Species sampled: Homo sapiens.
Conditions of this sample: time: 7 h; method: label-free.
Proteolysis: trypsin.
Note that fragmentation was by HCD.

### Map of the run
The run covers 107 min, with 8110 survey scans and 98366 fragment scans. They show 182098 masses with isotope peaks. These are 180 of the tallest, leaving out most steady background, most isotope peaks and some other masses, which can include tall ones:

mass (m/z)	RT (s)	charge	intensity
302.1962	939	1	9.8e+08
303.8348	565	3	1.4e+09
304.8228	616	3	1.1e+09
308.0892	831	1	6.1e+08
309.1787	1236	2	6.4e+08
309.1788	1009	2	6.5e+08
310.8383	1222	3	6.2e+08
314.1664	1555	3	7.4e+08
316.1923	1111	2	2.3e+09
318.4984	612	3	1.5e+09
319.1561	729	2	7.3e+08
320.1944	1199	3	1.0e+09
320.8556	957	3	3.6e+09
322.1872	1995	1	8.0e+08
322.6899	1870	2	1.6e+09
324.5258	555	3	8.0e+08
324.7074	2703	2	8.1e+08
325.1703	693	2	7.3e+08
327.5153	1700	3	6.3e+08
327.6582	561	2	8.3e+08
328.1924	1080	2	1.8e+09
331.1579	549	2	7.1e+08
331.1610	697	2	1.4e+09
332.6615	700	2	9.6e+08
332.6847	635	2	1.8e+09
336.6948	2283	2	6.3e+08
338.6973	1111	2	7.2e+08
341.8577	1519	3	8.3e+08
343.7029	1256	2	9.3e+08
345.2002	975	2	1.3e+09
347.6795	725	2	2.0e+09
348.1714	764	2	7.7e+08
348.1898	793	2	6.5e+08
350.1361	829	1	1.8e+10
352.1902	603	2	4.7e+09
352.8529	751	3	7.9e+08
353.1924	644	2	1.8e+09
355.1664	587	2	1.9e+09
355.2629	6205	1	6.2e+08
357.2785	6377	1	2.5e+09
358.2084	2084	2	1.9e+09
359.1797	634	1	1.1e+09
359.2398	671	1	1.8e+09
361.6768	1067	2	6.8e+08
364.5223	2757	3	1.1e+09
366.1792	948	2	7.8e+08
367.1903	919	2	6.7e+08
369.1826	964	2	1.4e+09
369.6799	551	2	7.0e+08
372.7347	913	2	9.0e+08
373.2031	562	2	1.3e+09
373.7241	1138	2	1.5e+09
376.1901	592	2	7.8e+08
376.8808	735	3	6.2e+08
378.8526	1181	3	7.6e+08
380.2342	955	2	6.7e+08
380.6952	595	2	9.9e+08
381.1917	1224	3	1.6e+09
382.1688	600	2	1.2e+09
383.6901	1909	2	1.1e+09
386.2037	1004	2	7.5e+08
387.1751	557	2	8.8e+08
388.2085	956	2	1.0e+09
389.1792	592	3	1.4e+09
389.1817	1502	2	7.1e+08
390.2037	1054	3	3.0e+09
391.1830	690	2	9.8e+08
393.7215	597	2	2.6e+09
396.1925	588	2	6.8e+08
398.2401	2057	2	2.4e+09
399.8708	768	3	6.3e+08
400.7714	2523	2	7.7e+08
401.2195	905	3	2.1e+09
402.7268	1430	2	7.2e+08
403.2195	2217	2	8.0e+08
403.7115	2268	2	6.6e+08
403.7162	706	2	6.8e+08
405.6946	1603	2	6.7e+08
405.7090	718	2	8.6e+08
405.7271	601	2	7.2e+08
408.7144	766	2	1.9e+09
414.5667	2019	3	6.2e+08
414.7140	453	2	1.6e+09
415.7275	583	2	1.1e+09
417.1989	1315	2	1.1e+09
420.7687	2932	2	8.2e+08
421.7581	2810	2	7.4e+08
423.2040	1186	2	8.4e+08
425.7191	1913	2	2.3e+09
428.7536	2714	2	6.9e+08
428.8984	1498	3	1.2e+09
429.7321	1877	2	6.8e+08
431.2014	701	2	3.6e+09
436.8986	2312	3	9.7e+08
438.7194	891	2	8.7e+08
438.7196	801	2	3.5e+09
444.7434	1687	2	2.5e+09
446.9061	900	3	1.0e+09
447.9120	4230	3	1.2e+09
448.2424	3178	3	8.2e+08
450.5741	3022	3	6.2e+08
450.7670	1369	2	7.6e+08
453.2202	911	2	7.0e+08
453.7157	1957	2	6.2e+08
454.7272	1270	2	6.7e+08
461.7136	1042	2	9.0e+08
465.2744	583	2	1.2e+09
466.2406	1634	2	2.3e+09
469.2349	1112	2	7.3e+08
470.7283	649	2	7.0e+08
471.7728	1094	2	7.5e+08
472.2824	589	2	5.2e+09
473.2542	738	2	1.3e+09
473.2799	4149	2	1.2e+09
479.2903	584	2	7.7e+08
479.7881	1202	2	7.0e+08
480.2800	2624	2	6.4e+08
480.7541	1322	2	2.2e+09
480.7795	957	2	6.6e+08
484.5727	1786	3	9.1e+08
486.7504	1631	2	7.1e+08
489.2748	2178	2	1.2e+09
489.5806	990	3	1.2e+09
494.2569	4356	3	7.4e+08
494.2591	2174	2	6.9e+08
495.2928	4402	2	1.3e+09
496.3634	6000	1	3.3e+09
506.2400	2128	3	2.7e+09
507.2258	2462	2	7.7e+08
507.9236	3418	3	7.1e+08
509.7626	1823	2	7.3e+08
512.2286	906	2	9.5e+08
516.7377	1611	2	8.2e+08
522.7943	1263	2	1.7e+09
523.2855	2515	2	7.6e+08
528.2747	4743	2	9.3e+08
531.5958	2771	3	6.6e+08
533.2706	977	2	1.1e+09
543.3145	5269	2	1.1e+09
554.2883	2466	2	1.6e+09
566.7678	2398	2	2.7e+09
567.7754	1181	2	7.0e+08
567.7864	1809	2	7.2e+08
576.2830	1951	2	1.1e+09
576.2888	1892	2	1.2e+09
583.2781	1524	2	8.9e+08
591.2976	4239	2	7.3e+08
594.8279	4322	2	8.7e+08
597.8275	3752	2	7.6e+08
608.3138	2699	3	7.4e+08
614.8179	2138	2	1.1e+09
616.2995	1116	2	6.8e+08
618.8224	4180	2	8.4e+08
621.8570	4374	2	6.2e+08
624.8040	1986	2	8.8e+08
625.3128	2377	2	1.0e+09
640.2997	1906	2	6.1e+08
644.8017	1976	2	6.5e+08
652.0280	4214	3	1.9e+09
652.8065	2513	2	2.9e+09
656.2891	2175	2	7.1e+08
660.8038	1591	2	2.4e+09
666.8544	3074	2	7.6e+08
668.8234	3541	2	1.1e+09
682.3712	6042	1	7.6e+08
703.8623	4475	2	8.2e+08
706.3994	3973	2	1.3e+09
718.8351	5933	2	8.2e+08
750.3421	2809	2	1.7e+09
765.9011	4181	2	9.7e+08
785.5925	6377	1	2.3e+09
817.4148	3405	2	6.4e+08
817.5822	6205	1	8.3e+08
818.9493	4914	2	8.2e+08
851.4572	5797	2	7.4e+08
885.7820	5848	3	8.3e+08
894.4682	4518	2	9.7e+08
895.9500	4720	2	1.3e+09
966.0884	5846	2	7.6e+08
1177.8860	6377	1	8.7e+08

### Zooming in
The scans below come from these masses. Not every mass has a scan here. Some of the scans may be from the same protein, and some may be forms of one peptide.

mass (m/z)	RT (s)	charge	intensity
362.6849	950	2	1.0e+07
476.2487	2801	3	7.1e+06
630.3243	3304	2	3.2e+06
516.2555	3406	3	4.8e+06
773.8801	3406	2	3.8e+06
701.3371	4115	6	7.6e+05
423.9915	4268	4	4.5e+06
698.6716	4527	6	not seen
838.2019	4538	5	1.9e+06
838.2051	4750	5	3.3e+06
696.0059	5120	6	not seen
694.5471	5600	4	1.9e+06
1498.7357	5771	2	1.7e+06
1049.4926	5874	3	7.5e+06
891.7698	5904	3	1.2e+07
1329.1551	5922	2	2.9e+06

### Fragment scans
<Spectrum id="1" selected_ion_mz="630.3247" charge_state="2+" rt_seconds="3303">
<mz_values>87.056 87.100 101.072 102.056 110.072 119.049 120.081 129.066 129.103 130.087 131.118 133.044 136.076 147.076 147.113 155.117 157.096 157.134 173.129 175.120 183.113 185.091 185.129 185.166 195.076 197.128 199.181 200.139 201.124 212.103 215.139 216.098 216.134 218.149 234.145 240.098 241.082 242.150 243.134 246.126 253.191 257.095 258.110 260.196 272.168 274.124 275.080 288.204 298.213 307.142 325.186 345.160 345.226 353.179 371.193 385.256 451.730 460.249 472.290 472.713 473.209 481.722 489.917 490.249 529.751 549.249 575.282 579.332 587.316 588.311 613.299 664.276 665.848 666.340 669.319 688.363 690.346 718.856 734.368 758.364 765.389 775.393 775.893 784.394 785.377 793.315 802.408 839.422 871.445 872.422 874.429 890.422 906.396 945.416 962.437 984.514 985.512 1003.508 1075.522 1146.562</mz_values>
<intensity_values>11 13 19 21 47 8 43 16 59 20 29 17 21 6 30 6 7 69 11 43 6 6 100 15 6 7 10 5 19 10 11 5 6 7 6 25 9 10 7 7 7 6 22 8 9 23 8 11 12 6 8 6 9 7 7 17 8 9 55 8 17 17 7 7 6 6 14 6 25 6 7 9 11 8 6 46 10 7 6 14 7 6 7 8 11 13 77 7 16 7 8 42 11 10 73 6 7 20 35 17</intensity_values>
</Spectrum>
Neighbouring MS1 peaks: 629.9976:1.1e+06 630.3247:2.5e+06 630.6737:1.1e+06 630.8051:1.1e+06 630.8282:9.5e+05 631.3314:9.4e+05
Annotated peaks:
ion	m/z
y1+	175.120
y2+	288.204
y3+	385.256
y4+	472.290
y5+	587.316
y6+	688.363
y7+	802.408
y8+	962.437
y8++	481.722
y9+	1075.522
y10+	1146.562
b2+	185.129
b3+	298.213
y7-H2O+	784.394
y7-NH3+	785.377
y8-NH3+	945.416
y8-H2O++	472.713
y8-NH3++	473.209
y9-NH3++	529.751
a2+	157.134
int. SP-CO	157.096
int. SP	185.091
int. NT	216.098
int. LC[+57.0215]-CO	246.126
int. LC[+57.0215]	274.124
int. C[+57.0215]N	275.080
int. ALC[+57.0215]	345.160
immonium N	87.056
immonium C(cam)	133.044
Assignment: IALC[+57.0215]NTDSPLR [99%]

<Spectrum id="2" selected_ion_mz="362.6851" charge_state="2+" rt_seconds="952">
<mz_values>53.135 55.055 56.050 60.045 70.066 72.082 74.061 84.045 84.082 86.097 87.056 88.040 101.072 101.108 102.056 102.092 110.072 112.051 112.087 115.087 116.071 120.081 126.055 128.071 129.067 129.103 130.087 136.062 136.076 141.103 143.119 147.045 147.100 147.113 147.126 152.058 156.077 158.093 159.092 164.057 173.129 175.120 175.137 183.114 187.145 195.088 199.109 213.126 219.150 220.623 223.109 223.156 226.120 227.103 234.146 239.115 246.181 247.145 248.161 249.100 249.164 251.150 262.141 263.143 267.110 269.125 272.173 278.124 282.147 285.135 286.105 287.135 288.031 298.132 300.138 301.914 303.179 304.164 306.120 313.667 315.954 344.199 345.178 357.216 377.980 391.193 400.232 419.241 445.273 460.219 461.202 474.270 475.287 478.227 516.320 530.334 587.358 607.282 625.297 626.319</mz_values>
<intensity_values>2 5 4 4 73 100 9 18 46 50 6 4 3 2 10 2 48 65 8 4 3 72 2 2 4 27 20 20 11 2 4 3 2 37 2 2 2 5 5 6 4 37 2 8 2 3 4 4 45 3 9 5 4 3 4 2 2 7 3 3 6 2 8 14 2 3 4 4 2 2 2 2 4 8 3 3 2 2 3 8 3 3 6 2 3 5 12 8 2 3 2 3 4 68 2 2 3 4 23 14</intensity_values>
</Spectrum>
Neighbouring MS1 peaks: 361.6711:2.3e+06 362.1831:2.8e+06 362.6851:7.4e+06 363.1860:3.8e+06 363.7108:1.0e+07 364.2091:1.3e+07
Annotated peaks: no assignments
Assignment: unidentified

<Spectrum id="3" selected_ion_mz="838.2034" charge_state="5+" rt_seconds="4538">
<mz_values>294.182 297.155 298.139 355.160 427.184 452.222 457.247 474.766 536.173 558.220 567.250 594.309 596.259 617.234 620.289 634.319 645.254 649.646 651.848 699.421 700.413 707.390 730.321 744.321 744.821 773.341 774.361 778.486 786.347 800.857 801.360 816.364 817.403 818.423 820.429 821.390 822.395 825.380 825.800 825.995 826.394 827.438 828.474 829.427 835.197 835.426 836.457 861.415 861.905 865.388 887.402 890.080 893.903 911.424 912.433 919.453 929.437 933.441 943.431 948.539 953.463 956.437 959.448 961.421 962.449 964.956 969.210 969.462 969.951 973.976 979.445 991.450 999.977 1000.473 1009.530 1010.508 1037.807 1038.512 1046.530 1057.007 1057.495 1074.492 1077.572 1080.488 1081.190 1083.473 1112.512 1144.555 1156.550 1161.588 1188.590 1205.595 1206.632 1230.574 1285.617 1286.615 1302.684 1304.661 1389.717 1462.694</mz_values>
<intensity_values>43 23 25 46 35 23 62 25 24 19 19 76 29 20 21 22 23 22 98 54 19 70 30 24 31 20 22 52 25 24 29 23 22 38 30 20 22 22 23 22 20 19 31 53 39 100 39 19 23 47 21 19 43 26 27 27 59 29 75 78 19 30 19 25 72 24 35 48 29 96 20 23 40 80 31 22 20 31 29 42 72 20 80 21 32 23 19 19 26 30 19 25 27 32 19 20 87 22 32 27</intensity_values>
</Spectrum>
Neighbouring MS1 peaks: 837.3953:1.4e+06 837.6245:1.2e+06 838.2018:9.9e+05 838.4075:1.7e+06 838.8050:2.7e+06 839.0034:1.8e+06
Annotated peaks:
ion	m/z
y2+	294.182
y3+	457.247
y4+	594.309
y5+	707.390
y7+	948.539
y7++	474.766
y8+	1077.572
y10+	1302.684
y10++	651.848
y11+	1389.717
y16++	973.976
y16+++	649.646
y26+++	1038.512
b4+	452.222
b5+	567.250
b8+	961.421
b9+	1074.492
b12++	744.321
b13++	800.857
b14++	865.388
b15++	893.903
b15+++	596.259
b16++	943.431
b17++	999.977
b18++	1057.007
b24+++	933.441
b25+++	962.449
b28+++	1080.488
y6-NH3+	818.423
y9-NH3+	1188.590
y16-H2O++	964.956
y22-NH3++	1285.617
b3-H2O+	297.155
b3-NH3+	298.139
b17-NH3++	991.450
b19-NH3++	1112.512
int. PQE	355.160
int. PEAE	427.184
int. PEAEMS	645.254
b12++ iso1	744.821
b13++ iso1	801.360
b17++ iso1	1000.473
Assignment: NTVHDQEHIM[+15.9949]EHLEGVINKPEAEMSPQELQLHYFK [99%]

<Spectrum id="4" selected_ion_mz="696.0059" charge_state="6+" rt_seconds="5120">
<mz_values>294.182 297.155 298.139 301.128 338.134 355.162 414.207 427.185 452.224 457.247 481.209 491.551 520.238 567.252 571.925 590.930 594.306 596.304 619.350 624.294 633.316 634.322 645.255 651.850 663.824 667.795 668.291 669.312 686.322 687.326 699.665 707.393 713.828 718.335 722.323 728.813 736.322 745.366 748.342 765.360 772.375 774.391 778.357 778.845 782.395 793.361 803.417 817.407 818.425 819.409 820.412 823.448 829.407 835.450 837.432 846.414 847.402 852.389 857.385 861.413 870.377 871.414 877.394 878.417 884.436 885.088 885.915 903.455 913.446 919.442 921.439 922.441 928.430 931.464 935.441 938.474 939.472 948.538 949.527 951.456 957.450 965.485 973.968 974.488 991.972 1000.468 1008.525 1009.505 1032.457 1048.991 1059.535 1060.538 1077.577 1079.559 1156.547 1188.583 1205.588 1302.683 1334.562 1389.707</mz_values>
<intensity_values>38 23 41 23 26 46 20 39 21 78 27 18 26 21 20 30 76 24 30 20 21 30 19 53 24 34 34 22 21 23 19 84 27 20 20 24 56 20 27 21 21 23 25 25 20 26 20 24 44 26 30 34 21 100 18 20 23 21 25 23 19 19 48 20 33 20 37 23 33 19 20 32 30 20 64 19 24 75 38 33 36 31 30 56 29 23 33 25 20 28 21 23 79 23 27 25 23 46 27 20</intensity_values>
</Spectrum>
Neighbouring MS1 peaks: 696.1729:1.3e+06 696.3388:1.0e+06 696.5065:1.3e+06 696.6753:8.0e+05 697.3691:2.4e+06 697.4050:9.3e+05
Compared with scan 3, the neutral mass is about 15.99 Da lighter. Recurring here: that scan's y4+, y5+, y7+, y8+, y10+, y10++, y11+ and y16++. Moved by the same mass, divided by the ion's charge: that scan's b12++ to 736.322, b14++ to 857.385, b15++ to 885.915, b15+++ to 590.930, b16++ to 935.441.
Annotated peaks:
ion	m/z
y2+	294.182
y3+	457.247
y4+	594.306
y5+	707.393
y6+	835.450
y7+	948.538
y8+	1077.577
y10+	1302.683
y10++	651.850
y11+	1389.707
y16++	973.968
b4+	452.224
b5+	567.252
b8++	481.209
b11+	1334.562
b11++	667.795
b12++	736.322
b14++	857.385
b14+++	571.925
b15++	885.915
b15+++	590.930
b16++	935.441
b17++	991.972
b18++	1048.991
b18+++	699.665
b23+++	884.436
y6-NH3+	818.425
y8-NH3+	1060.538
y9-NH3+	1188.583
b3-H2O+	297.155
b3-NH3+	298.139
b15-NH3++	877.394
int. HY	301.128
int. PQE	355.162
int. PEAE	427.185
int. PQELQ	596.304
int. PEAEMS	645.255
b11++ iso1	668.291
Assignment: NTVHDQEHIMEHLEGVINKPEAEMSPQELQLHYFK [99%]

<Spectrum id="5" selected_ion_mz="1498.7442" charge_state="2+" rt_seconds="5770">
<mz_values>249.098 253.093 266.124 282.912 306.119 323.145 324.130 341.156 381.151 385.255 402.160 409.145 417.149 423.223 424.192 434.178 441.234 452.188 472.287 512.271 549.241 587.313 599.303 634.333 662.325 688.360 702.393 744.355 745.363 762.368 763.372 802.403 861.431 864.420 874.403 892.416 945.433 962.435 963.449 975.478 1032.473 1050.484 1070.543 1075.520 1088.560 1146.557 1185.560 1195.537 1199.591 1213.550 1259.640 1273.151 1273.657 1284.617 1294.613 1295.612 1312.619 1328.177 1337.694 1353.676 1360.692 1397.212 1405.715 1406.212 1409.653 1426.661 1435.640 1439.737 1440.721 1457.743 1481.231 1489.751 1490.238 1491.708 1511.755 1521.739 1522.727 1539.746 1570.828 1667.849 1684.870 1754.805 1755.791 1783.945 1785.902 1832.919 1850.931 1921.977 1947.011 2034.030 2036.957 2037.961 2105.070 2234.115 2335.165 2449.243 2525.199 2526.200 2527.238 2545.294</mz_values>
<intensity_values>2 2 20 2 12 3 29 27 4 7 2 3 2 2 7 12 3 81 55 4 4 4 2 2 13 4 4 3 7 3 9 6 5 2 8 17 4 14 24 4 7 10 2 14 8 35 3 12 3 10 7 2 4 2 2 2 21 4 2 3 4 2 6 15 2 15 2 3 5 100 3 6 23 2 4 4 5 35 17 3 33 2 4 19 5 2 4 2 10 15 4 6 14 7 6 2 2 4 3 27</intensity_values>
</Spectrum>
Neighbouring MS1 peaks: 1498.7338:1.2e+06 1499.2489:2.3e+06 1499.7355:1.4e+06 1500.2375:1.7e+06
Against scan 1, this peptide measures about 1736.84 Da heavier. Recurring here: that scan's y3+, y4+, y5+, y6+, y7+, y8+, y9+ and y10+. Shifted by that mass: that scan's b2+ to 1921.977 (b18+ here).
Annotated peaks:
ion	m/z
y3+	385.255
y4+	472.287
y5+	587.313
y6+	688.360
y7+	802.403
y8+	962.435
y9+	1075.520
y10+	1146.557
y11+	1259.640
y12+	1360.692
y13+	1457.743
y14+	1570.828
y15+	1684.870
y16+	1783.945
y17+	1947.011
y18+	2034.030
y19+	2105.070
y20+	2234.115
y21+	2335.165
y23+	2545.294
y23++	1273.151
y25++	1405.715
b3+	324.130
b4+	452.188
b5+	549.241
b6+	662.325
b7+	763.372
b8+	892.416
b9+	963.449
b10+	1050.484
b11+	1213.550
b12+	1312.619
b13+	1426.661
b14+	1539.746
b17+	1850.931
b18+	1921.977
b23+	2525.199
y13-H2O+	1439.737
y13-NH3+	1440.721
y15-NH3+	1667.849
y24-H2O++	1328.177
b3-H2O+	306.119
b4-H2O+	434.178
b7-H2O+	745.363
b8-H2O+	874.403
b10-H2O+	1032.473
b11-H2O+	1195.537
b12-H2O+	1294.613
b14-H2O+	1521.739
b14-NH3+	1522.727
b17-H2O+	1832.919
a4+	424.192
a6+	634.333
a8+	864.420
a11+	1185.560
a12+	1284.617
a14+	1511.755
prec-NH3++	1490.238
int. DH	253.093
int. HQ	266.124
int. DHQ	381.151
int. PLTE	441.234
int. PLTEA	512.271
int. PLTEAS	599.303
y23++ iso1	1273.657
b12-H2O+ iso1	1295.612
y25++ iso1	1406.212
b23+ iso1	2526.200
Assignment: ADHQPLTEASYVNLPTIALC[+57.0215]NTDSPLR [99%]

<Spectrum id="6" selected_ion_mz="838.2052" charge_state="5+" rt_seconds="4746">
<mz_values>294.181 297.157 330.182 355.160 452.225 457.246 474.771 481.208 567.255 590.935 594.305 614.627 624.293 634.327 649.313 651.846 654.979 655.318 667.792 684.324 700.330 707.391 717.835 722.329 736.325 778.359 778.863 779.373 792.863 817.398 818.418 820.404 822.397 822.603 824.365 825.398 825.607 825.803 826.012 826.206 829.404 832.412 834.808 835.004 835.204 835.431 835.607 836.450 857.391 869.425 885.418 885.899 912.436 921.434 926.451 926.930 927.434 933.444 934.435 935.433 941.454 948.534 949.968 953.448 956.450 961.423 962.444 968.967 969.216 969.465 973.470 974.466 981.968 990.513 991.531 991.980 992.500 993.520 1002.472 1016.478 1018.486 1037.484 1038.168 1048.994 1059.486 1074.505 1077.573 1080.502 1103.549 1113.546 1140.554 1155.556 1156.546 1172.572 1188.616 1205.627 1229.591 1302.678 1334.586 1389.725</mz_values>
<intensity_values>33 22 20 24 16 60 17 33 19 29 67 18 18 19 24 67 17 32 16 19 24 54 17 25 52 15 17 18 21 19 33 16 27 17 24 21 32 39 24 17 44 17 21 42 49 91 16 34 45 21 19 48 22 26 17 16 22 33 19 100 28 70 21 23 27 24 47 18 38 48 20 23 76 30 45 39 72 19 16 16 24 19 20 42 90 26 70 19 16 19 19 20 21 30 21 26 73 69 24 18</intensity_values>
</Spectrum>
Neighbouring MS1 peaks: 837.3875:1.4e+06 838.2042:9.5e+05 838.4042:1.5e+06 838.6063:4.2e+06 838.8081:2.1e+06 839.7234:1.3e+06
The same precursor as scan 3, but 3 min later. A modification may sit on another residue here, which would move the fragments between the two sites. Recurring here: that scan's y4+, y5+, y7+, y7++, y8+, y10+, y10++ and y11+.
Annotated peaks:
ion	m/z
y2+	294.181
y3+	457.246
y4+	594.305
y5+	707.391
y7+	948.534
y7++	474.771
y8+	1077.573
y9+	1205.627
y10+	1302.678
y10++	651.846
y11+	1389.725
y15++	933.444
y16++	981.968
y16+++	654.979
b4+	452.225
b5+	567.255
b7+	824.365
b8+	961.423
b8++	481.208
b9+	1074.505
b11+	1334.586
b11++	667.792
b12++	736.325
b13++	792.863
b14++	857.391
b15++	885.899
b15+++	590.935
b16++	935.433
b17++	991.980
b18++	1048.994
b25+++	962.444
b27+++	1037.484
b28+++	1080.502
y6-NH3+	818.418
y9-NH3+	1188.616
y16-CH4SO++	949.968
y16-NH3++	973.470
b3-H2O+	297.157
b16-NH3++	926.930
prec-NH3^5	834.808
int. PQE	355.160
y16+++ iso1	655.318
prec-NH3^5 iso1	835.004
prec-NH3^5 iso2	835.204
b16-NH3++ iso1	927.434
Assignment: NTVHDQEHIMEHLEGVINKPEAEM[+15.9949]SPQELQLHYFK [99%]

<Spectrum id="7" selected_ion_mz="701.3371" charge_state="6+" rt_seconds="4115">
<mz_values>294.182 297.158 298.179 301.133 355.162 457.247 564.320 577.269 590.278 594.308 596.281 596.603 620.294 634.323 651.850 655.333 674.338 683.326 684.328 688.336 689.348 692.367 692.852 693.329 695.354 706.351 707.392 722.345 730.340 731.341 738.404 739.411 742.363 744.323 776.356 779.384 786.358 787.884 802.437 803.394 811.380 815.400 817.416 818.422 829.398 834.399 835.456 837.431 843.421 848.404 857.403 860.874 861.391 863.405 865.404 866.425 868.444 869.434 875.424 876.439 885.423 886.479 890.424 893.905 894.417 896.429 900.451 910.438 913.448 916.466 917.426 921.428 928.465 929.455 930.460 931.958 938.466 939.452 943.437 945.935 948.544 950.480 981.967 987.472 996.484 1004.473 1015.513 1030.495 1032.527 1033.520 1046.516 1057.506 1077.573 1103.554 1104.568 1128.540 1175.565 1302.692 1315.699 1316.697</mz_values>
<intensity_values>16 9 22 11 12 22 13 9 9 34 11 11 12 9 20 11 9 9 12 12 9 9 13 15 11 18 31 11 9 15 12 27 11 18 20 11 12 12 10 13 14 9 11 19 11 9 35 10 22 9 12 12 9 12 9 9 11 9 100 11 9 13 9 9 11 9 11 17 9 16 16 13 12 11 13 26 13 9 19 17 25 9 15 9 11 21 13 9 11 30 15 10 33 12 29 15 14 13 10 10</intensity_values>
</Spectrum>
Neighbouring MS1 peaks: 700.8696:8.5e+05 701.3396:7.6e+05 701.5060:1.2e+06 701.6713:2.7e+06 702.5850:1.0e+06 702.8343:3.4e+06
Against scan 6, the neutral mass is about 15.99 Da heavier. Recurring here: that scan's y3+, y4+, y5+, y7+, y8+, y10+, y10++ and y16++. Moved by the same mass, divided by the ion's charge: that scan's b12++ to 744.323, b14++ to 865.404, b15++ to 893.905, b16++ to 943.437.
Annotated peaks:
ion	m/z
y2+	294.182
y3+	457.247
y4+	594.308
y5+	707.392
y6+	835.456
y7+	948.544
y8+	1077.573
y10+	1302.692
y10++	651.850
y11++	695.354
y16++	981.967
y22+++	868.444
b12++	744.323
b14++	865.404
b14+++	577.269
b15++	893.905
b16++	943.437
y6-NH3+	818.422
b3-H2O+	297.158
int. PQE	355.162
Assignment: NTVHDQEHIM[+15.9949]EHLEGVINKPEAEM[+15.9949]SPQELQLHYFK [90%]

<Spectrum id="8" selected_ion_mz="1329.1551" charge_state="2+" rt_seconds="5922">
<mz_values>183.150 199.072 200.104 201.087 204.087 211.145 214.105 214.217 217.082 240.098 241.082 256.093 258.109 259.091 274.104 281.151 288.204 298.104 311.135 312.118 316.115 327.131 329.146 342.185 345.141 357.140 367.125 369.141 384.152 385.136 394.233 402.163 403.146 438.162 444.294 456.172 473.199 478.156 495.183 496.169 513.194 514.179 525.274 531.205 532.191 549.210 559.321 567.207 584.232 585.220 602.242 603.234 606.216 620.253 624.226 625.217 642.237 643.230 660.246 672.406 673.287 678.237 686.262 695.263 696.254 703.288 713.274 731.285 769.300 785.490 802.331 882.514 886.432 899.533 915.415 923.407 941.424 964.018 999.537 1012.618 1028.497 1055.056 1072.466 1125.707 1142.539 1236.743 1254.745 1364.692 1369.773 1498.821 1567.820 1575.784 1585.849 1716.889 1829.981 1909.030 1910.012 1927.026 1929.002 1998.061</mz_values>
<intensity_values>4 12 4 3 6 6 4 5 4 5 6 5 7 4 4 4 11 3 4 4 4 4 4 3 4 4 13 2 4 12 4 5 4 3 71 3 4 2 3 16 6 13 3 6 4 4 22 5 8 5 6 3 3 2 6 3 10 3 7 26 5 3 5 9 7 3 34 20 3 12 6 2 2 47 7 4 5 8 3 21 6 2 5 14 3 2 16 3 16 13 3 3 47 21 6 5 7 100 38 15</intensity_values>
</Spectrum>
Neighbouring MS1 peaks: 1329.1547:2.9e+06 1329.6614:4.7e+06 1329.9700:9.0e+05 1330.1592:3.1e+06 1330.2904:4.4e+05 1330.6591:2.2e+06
Annotated peaks:
ion	m/z
y2+	288.204
y4+	444.294
y5+	559.321
y6+	672.406
y7+	785.490
y8+	899.533
y9+	1012.618
y10+	1125.707
y11+	1254.745
y12+	1369.773
y13+	1498.821
y14+	1585.849
y15+	1716.889
y16+	1829.981
y17+	1927.026
y17++	964.018
y18+	1998.061
y18++	999.537
b2+	259.091
b3+	316.115
b4+	403.146
b5+	532.191
b6+	660.246
b7+	731.285
b9+	941.424
b10+	1072.466
y8-NH3+	882.514
y11-H2O+	1236.743
y17-H2O+	1909.030
y17-NH3+	1910.012
y19-NH3++	1055.056
b2-H2O+	241.082
b3-H2O+	298.104
b4-H2O+	385.136
b5-H2O+	514.179
b6-H2O+	642.237
b7-H2O+	713.274
b9-H2O+	923.407
a7+	703.288
int. PL-CO	183.150
int. SE-H2O	199.072
int. QA	200.104
int. PL	211.145
int. SE	217.082
int. EQ-H2O	240.098
int. EGS-H2O	256.093
int. EQ	258.109
int. EGS	274.104
int. EQA-H2O	311.135
int. SEQ-H2O	327.131
int. EQA	329.146
int. PLM	342.185
int. SEQ	345.141
int. GSEQ	402.163
int. PLMSED	673.287
Assignment: EEGSEQAPLMSEDELINIIDGVLR [99%]

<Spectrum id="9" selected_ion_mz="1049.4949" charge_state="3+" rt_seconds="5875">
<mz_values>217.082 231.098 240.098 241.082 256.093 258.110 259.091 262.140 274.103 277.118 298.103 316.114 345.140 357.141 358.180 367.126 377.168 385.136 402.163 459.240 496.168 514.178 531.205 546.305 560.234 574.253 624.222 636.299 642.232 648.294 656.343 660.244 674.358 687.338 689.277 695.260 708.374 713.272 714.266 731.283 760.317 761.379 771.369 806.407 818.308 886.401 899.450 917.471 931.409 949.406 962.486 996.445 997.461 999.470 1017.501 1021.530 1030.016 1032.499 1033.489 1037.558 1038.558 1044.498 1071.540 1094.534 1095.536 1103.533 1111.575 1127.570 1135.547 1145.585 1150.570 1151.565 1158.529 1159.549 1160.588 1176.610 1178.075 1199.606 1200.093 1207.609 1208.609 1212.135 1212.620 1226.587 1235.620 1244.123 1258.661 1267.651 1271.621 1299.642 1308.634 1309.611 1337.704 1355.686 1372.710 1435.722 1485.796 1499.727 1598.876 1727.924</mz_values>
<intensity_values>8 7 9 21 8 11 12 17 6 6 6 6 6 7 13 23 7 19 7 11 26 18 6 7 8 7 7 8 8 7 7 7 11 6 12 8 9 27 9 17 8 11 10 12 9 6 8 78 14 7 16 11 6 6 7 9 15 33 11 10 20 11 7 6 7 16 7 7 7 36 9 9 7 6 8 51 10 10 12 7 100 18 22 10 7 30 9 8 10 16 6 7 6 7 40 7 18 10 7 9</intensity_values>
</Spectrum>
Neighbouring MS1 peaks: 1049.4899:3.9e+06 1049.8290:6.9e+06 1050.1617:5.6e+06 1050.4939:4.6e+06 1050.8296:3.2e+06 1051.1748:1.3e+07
Compared with scan 8, this peptide measures about 489.17 Da heavier. Recurring here: that scan's b2+, b3+, b6+ and b7+. Moved by the same mass, divided by the ion's charge: scan 8's y17++ to 1208.609 (y21++ here), y18++ to 1244.123 (y22++ here).
Annotated peaks:
ion	m/z
y2+	262.140
y3+	377.168
y5+	648.294
y6+	761.379
y8+	917.471
y8++	459.240
y9+	1032.499
y10+	1145.585
y11+	1258.661
y12+	1372.710
y13+	1485.796
y14+	1598.876
y15+	1727.924
y18++	1030.016
y19++	1103.533
y21++	1208.609
y22++	1244.123
b2+	259.091
b3+	316.114
b6+	660.244
b7+	731.283
y8-H2O+	899.450
y10-H2O+	1127.570
y12-NH3+	1355.686
y19-CH4SO++	1071.540
y19-H2O++	1094.534
y20-NH3++	1151.565
y21-CH4SO++	1176.610
y21-H2O++	1199.606
y21-NH3++	1200.093
y22-NH3++	1235.620
y23-NH3++	1299.642
b2-H2O+	241.082
b3-H2O+	298.103
b4-H2O+	385.136
b5-H2O+	514.178
b6-H2O+	642.232
b7-H2O+	713.272
b7-NH3+	714.266
a2+	231.098
int. SE	217.082
int. EQ-H2O	240.098
int. EGS-H2O	256.093
int. EQ	258.110
int. EGS	274.103
int. SEQ	345.140
int. PLM[+15.9949]	358.180
int. GSEQ	402.163
int. PLM[+15.9949]SE	574.253
Assignment: EEGSEQAPLM[+15.9949]SEDELINIIDGVLRDDDK [99%]

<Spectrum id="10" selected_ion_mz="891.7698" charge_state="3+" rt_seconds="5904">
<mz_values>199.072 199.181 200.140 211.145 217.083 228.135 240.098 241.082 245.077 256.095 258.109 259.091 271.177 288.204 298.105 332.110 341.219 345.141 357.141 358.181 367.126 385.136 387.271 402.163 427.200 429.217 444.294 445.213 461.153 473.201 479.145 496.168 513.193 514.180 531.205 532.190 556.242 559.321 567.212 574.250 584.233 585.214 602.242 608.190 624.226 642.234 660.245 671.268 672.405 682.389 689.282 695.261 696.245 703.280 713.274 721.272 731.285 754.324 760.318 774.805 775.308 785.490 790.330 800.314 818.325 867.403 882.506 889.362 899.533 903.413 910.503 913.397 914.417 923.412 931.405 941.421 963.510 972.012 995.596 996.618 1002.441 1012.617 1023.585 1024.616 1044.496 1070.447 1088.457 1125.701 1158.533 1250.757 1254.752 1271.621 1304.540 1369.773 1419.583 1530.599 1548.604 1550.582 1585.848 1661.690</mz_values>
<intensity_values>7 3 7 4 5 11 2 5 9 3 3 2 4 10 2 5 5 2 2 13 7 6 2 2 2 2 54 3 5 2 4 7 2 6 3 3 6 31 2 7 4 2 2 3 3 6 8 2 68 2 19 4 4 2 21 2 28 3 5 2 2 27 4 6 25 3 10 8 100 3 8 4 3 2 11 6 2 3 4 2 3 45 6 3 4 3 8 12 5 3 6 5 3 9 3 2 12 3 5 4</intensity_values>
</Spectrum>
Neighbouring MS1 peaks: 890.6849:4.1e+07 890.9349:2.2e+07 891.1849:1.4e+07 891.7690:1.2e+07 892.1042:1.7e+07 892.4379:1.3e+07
Against scan 8, this peptide measures about 15.99 Da heavier. Recurring here: that scan's y6+, y7+, y8+, y9+, y10+, y11+, y12+ and y14+. Shifted by that mass, divided by the ion's charge: scan 8's b10+ to 1088.457, y17++ to 972.012.
Annotated peaks:
ion	m/z
y2+	288.204
y3+	387.271
y4+	444.294
y5+	559.321
y6+	672.405
y7+	785.490
y8+	899.533
y9+	1012.617
y10+	1125.701
y11+	1254.752
y12+	1369.773
y14+	1585.848
y17++	972.012
b2+	259.091
b5+	532.190
b6+	660.245
b7+	731.285
b9+	941.421
b10+	1088.457
b12+	1304.540
b14+	1548.604
b15+	1661.690
y2-NH3+	271.177
y8-NH3+	882.506
y9-NH3+	995.596
b2-H2O+	241.082
b3-H2O+	298.105
b4-H2O+	385.136
b5-H2O+	514.180
b6-H2O+	642.234
b7-H2O+	713.274
b9-H2O+	923.412
b10-H2O+	1070.447
b14-H2O+	1530.599
int. SE-H2O	199.072
int. IN-CO	200.140
int. PL	211.145
int. SE	217.083
int. IN	228.135
int. EQ-H2O	240.098
int. ED	245.077
int. EQ	258.109
int. SED	332.110
int. LIN	341.219
int. SEQ	345.141
int. PLM[+15.9949]	358.181
int. GSEQ	402.163
int. APLM[+15.9949]	429.217
int. PLM[+15.9949]S	445.213
int. SEDE	461.153
int. M[+15.9949]SED	479.145
int. PLM[+15.9949]SED	689.282
Assignment: EEGSEQAPLM[+15.9949]SEDELINIIDGVLR [99%]

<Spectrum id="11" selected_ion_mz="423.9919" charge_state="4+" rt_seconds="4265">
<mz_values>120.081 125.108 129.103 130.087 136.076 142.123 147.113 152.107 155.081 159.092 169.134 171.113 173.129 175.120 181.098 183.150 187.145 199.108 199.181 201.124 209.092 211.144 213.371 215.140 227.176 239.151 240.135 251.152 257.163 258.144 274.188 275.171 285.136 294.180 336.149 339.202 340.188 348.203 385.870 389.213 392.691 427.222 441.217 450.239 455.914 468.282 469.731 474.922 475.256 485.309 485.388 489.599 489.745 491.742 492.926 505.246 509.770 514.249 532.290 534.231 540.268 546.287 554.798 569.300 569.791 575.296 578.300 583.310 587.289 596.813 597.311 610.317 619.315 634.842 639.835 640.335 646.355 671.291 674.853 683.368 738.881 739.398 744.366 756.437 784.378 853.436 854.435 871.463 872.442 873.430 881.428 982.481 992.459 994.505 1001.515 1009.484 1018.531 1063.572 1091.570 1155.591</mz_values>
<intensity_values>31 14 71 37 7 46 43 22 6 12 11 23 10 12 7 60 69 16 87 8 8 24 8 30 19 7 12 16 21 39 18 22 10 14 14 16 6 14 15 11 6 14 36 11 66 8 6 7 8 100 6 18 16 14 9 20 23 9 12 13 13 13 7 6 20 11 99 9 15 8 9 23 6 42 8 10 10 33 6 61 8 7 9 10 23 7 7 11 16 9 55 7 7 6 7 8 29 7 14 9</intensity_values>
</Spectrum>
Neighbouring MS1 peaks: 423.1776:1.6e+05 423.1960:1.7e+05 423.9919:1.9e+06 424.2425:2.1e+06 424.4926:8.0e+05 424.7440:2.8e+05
Annotated peaks:
ion	m/z
y1+	147.113
y2+	275.171
y4+	485.309
y6+	756.437
y7+	871.463
y8+	1018.531
y8++	509.770
y9+	1155.591
y9++	578.300
y9+++	385.870
y10++	634.842
y11++	683.368
y11+++	455.914
y12+++	489.599
b2+	227.176
y1-H2O+	129.103
y1-NH3+	130.087
y2-H2O+	257.163
y2-NH3+	258.144
y4-NH3+	468.282
y5-NH3+	583.310
y7-NH3+	854.435
y8-NH3+	1001.515
y9-H2O++	569.300
y9-NH3++	569.791
y11-NH3++	674.853
a2+	199.181
int. TP-CO	171.113
int. TP-H2O	181.098
int. PL-CO	183.150
int. LT-CO	187.145
int. TP	199.108
int. PL	211.144
int. LT	215.140
int. LH	251.152
int. HF	285.136
int. PLQ	339.202
int. PLH	348.203
int. FDRD	534.231
immonium F	120.081
Assignment: ILTPLHFDRDPLQK [99%]

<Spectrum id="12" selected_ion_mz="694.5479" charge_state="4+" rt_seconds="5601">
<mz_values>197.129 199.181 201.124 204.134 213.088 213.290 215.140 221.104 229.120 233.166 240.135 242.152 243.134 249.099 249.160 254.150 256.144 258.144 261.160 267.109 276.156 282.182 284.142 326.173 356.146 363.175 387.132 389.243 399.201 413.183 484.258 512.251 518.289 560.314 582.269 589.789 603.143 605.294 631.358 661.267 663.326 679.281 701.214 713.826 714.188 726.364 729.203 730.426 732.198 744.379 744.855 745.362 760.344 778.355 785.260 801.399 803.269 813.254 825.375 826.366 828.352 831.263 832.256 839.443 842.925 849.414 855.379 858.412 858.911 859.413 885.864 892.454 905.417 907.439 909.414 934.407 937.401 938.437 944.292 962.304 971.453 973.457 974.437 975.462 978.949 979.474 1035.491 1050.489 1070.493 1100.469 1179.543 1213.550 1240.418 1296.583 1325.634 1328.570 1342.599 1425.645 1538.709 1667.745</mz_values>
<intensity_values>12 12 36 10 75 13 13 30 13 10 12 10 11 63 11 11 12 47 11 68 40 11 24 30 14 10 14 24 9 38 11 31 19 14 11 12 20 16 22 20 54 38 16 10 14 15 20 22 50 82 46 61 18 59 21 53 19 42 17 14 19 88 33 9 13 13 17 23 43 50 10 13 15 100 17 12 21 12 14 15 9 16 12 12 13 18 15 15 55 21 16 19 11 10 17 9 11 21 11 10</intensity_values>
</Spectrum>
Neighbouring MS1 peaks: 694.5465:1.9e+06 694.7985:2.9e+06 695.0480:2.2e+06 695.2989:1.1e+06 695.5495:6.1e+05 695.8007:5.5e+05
Annotated peaks:
ion	m/z
y2+	276.156
y3+	389.243
y4+	518.289
y6+	744.379
y7+	859.413
y9++	589.789
y10+	1325.634
y10++	663.326
y11++	744.855
y12++	801.399
y13++	858.911
y14++	907.439
y14+++	605.294
b2+	267.109
b5+	732.198
b6+	831.263
b7+	962.304
y2-H2O+	258.144
y6-H2O+	726.364
b2-H2O+	249.099
b5-H2O+	714.188
b6-H2O+	813.254
b7-H2O+	944.292
a6+	803.269
int. DL-CO	201.124
int. PD	213.088
int. EI-CO	215.140
int. DL	229.120
int. EI	243.134
int. PW-CO	256.144
int. PW	284.142
int. PDL	326.173
int. PEE	356.146
int. FYRD	582.269
y11++ iso1	745.362
Assignment: EHPWEVMPDLYFYRDPEEIEK + an iron(III) ion in place of three protons (+52.911 Da) (site open) [90%]

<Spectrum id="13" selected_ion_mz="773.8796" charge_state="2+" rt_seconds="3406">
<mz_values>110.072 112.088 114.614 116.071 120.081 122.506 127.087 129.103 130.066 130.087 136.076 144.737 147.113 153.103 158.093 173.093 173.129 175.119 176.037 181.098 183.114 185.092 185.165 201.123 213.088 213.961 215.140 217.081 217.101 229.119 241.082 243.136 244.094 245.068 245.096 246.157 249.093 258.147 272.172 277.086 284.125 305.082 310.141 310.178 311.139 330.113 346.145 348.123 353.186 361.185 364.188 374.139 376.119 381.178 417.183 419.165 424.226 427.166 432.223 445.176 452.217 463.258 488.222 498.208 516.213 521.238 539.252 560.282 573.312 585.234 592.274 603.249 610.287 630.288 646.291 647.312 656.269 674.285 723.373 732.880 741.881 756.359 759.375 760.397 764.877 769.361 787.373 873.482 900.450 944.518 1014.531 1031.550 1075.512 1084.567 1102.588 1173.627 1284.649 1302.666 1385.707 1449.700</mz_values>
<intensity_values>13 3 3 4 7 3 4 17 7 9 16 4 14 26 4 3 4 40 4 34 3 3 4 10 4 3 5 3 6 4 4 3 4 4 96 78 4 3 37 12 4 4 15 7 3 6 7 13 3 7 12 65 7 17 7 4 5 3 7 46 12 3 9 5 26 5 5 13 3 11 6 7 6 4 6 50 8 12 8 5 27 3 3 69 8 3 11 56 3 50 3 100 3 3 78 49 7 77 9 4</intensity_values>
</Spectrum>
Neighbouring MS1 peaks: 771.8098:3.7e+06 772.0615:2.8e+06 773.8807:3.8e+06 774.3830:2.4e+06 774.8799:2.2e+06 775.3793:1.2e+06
Annotated peaks:
ion	m/z
y1+	175.119
y2+	246.157
y3+	361.185
y4+	432.223
y5+	560.282
y6+	647.312
y7+	760.397
y8+	873.482
y9+	944.518
y10+	1031.550
y11+	1102.588
y12+	1173.627
y13+	1302.666
y14+	1449.700
b2+	245.096
b3+	374.139
b4+	445.176
b5+	516.213
b6+	603.249
b7+	674.285
b8+	787.373
b9+	900.450
y1-NH3+	158.093
y6-NH3+	630.288
y10-NH3+	1014.531
y13-H2O+	1284.649
y14-CH4SO+	1385.707
b2-CH4SO+	181.098
b3-CH4SO+	310.141
b4-CH4SO+	381.178
b4-H2O+	427.166
b5-CH4SO+	452.217
b5-H2O+	498.208
b6-H2O+	585.234
b7-CH4SO+	610.287
b7-H2O+	656.269
b8-CH4SO+	723.373
b8-H2O+	769.361
a2+	217.101
a3+	346.145
a4+	417.183
a5+	488.222
a7+	646.291
a8+	759.375
prec-CH4SO++	741.881
prec-H2O++	764.877
int. LS-CO	173.129
int. LS-H2O	183.114
int. LS	201.123
int. M[+15.9949]E-CO	249.093
int. M[+15.9949]E	277.086
int. M[+15.9949]EA-H2O	330.113
int. M[+15.9949]EA	348.123
immonium R-NH3	112.088
Assignment: PM[+15.9949]EAASAILSQADAR [99%]

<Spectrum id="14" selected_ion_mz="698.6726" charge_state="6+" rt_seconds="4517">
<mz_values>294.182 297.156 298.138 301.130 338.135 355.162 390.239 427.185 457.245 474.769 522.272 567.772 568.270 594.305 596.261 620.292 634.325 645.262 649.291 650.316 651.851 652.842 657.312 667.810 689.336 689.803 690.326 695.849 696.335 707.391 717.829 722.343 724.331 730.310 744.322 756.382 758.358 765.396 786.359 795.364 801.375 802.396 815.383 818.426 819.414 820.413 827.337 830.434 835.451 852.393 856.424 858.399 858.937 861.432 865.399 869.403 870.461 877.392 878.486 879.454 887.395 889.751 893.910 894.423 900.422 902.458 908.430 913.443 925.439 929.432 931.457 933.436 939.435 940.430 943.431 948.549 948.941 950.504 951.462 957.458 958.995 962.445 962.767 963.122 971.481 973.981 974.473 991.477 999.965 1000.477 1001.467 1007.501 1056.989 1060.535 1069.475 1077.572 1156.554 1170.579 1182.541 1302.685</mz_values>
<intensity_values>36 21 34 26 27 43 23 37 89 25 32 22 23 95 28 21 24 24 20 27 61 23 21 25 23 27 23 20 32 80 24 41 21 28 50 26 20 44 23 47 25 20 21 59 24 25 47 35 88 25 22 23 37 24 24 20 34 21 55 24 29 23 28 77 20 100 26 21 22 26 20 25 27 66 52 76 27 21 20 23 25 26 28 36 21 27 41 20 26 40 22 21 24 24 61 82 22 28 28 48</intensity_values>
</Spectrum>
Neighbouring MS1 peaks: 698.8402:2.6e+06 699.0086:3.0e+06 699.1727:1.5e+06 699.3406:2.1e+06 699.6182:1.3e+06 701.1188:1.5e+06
Same neutral mass as scan 6, in a different charge state, but 4 min earlier. A modification may sit on another residue here, which would move the fragments between the two sites. Recurring here: that scan's y3+, y4+, y5+, y7+, y7++, y8+, y10+ and y10++.
Annotated peaks:
ion	m/z
y2+	294.182
y3+	457.245
y4+	594.305
y5+	707.391
y6+	835.451
y7+	948.549
y7++	474.769
y8+	1077.572
y10+	1302.685
y10++	651.851
y15++	925.439
y16++	973.981
b12++	744.322
b14++	865.399
b15++	893.910
b15+++	596.261
b16++	943.431
b17++	999.965
b18++	1056.989
b23+++	889.751
b24+++	933.436
b25+++	962.445
y6-NH3+	818.426
y8-NH3+	1060.535
y14-NH3++	852.393
b3-H2O+	297.156
b3-NH3+	298.138
int. PQE	355.162
int. PEAE	427.185
Assignment: NTVHDQEHIM[+15.9949]EHLEGVINKPEAEMSPQELQLHYFK [99%]

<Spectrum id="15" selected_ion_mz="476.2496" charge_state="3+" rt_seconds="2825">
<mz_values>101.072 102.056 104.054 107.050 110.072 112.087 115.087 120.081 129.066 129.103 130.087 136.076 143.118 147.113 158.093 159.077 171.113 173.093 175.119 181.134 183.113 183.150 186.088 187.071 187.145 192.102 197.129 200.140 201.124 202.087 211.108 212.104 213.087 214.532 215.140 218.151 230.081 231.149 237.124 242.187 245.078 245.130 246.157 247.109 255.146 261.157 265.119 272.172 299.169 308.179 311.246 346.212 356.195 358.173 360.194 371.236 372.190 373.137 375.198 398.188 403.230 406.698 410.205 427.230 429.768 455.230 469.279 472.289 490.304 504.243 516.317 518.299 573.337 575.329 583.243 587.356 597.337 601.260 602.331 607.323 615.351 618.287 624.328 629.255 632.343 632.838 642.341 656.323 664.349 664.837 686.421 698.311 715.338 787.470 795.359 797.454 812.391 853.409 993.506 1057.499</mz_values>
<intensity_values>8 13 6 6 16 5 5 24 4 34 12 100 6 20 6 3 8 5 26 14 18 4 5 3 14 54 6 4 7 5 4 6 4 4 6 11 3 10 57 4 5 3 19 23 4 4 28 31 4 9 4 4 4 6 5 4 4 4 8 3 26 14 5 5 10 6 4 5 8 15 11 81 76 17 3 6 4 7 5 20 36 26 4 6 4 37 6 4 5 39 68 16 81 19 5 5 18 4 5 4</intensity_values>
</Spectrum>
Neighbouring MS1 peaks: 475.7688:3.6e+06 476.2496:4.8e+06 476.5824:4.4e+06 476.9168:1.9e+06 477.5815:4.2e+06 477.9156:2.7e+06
Annotated peaks:
ion	m/z
y1+	175.119
y2+	246.157
y3+	375.198
y4+	504.243
y5+	618.287
y6+	715.338
y6++	358.173
y7+	812.391
y7++	406.698
y8++	455.230
b2+	242.187
b4+	518.299
b5+	615.351
b5++	308.179
y1-NH3+	158.093
y5-NH3+	601.260
y6-NH3+	698.311
y7-NH3+	795.359
y7-NH3++	398.188
b5-H2O+	597.337
a4+	490.304
a5+	587.356
int. NEE	373.137
immonium E	102.056
immonium R-NH3	112.087
immonium F	120.081
Assignment: KIEFPPPNEEAR [99%]
Further peaks fit a co-eluting peptide: YTIGLGQAK/2 at m/z 475.77, with y1+ 147.113, y2+ 218.151, b2+ 265.119, y3+ 346.212, y4+ 403.230, y5+ 516.317, y6+ 573.337, y7+ 686.421, y8+ 787.470

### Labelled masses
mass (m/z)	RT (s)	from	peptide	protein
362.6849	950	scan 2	unassigned	-
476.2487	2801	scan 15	KIEFPPPNEEAR	PSMC5
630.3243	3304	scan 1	IALC[+57.0215]NTDSPLR	RPSA (or a close relative)
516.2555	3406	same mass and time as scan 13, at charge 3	PM[+15.9949]EAASAILSQADAR	GNL3
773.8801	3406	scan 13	PM[+15.9949]EAASAILSQADAR	GNL3
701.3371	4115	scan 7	NTVHDQEHIM[+15.9949]EHLEGVINKPEAEM[+15.9949]SPQELQLHYFK	MCFD2
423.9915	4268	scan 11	ILTPLHFDRDPLQK	GMPS
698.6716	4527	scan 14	NTVHDQEHIM[+15.9949]EHLEGVINKPEAEMSPQELQLHYFK	MCFD2
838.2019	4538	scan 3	NTVHDQEHIM[+15.9949]EHLEGVINKPEAEMSPQELQLHYFK	MCFD2
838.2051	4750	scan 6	NTVHDQEHIMEHLEGVINKPEAEM[+15.9949]SPQELQLHYFK	MCFD2
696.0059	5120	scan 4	NTVHDQEHIMEHLEGVINKPEAEMSPQELQLHYFK	MCFD2
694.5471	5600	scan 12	EHPWEVMPDLYFYRDPEEIEK and an iron(III) ion in place of three protons (+52.911 Da), position not fixed by the fragments	RPSA (or a close relative)
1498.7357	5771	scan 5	ADHQPLTEASYVNLPTIALC[+57.0215]NTDSPLR	RPSA (or a close relative)
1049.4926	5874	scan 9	EEGSEQAPLM[+15.9949]SEDELINIIDGVLRDDDK	MCFD2
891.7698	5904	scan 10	EEGSEQAPLM[+15.9949]SEDELINIIDGVLR	MCFD2
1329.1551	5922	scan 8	EEGSEQAPLMSEDELINIIDGVLR	MCFD2

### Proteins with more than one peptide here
- Scans 1, 5 and 12: 3 peptides of Small ribosomal subunit protein uS2 (RPSA, P08865). These scans cover residues 129-155 and 192-212 of its 295 residues. Each could also come from a close relative.
- Scans 3, 4, 6, 7, 8, 9, 10 and 14: 3 peptides of Multiple coagulation factor deficiency protein 2 (MCFD2, Q8NI22). These scans cover residues 44-78 and 103-130 of its 146 residues.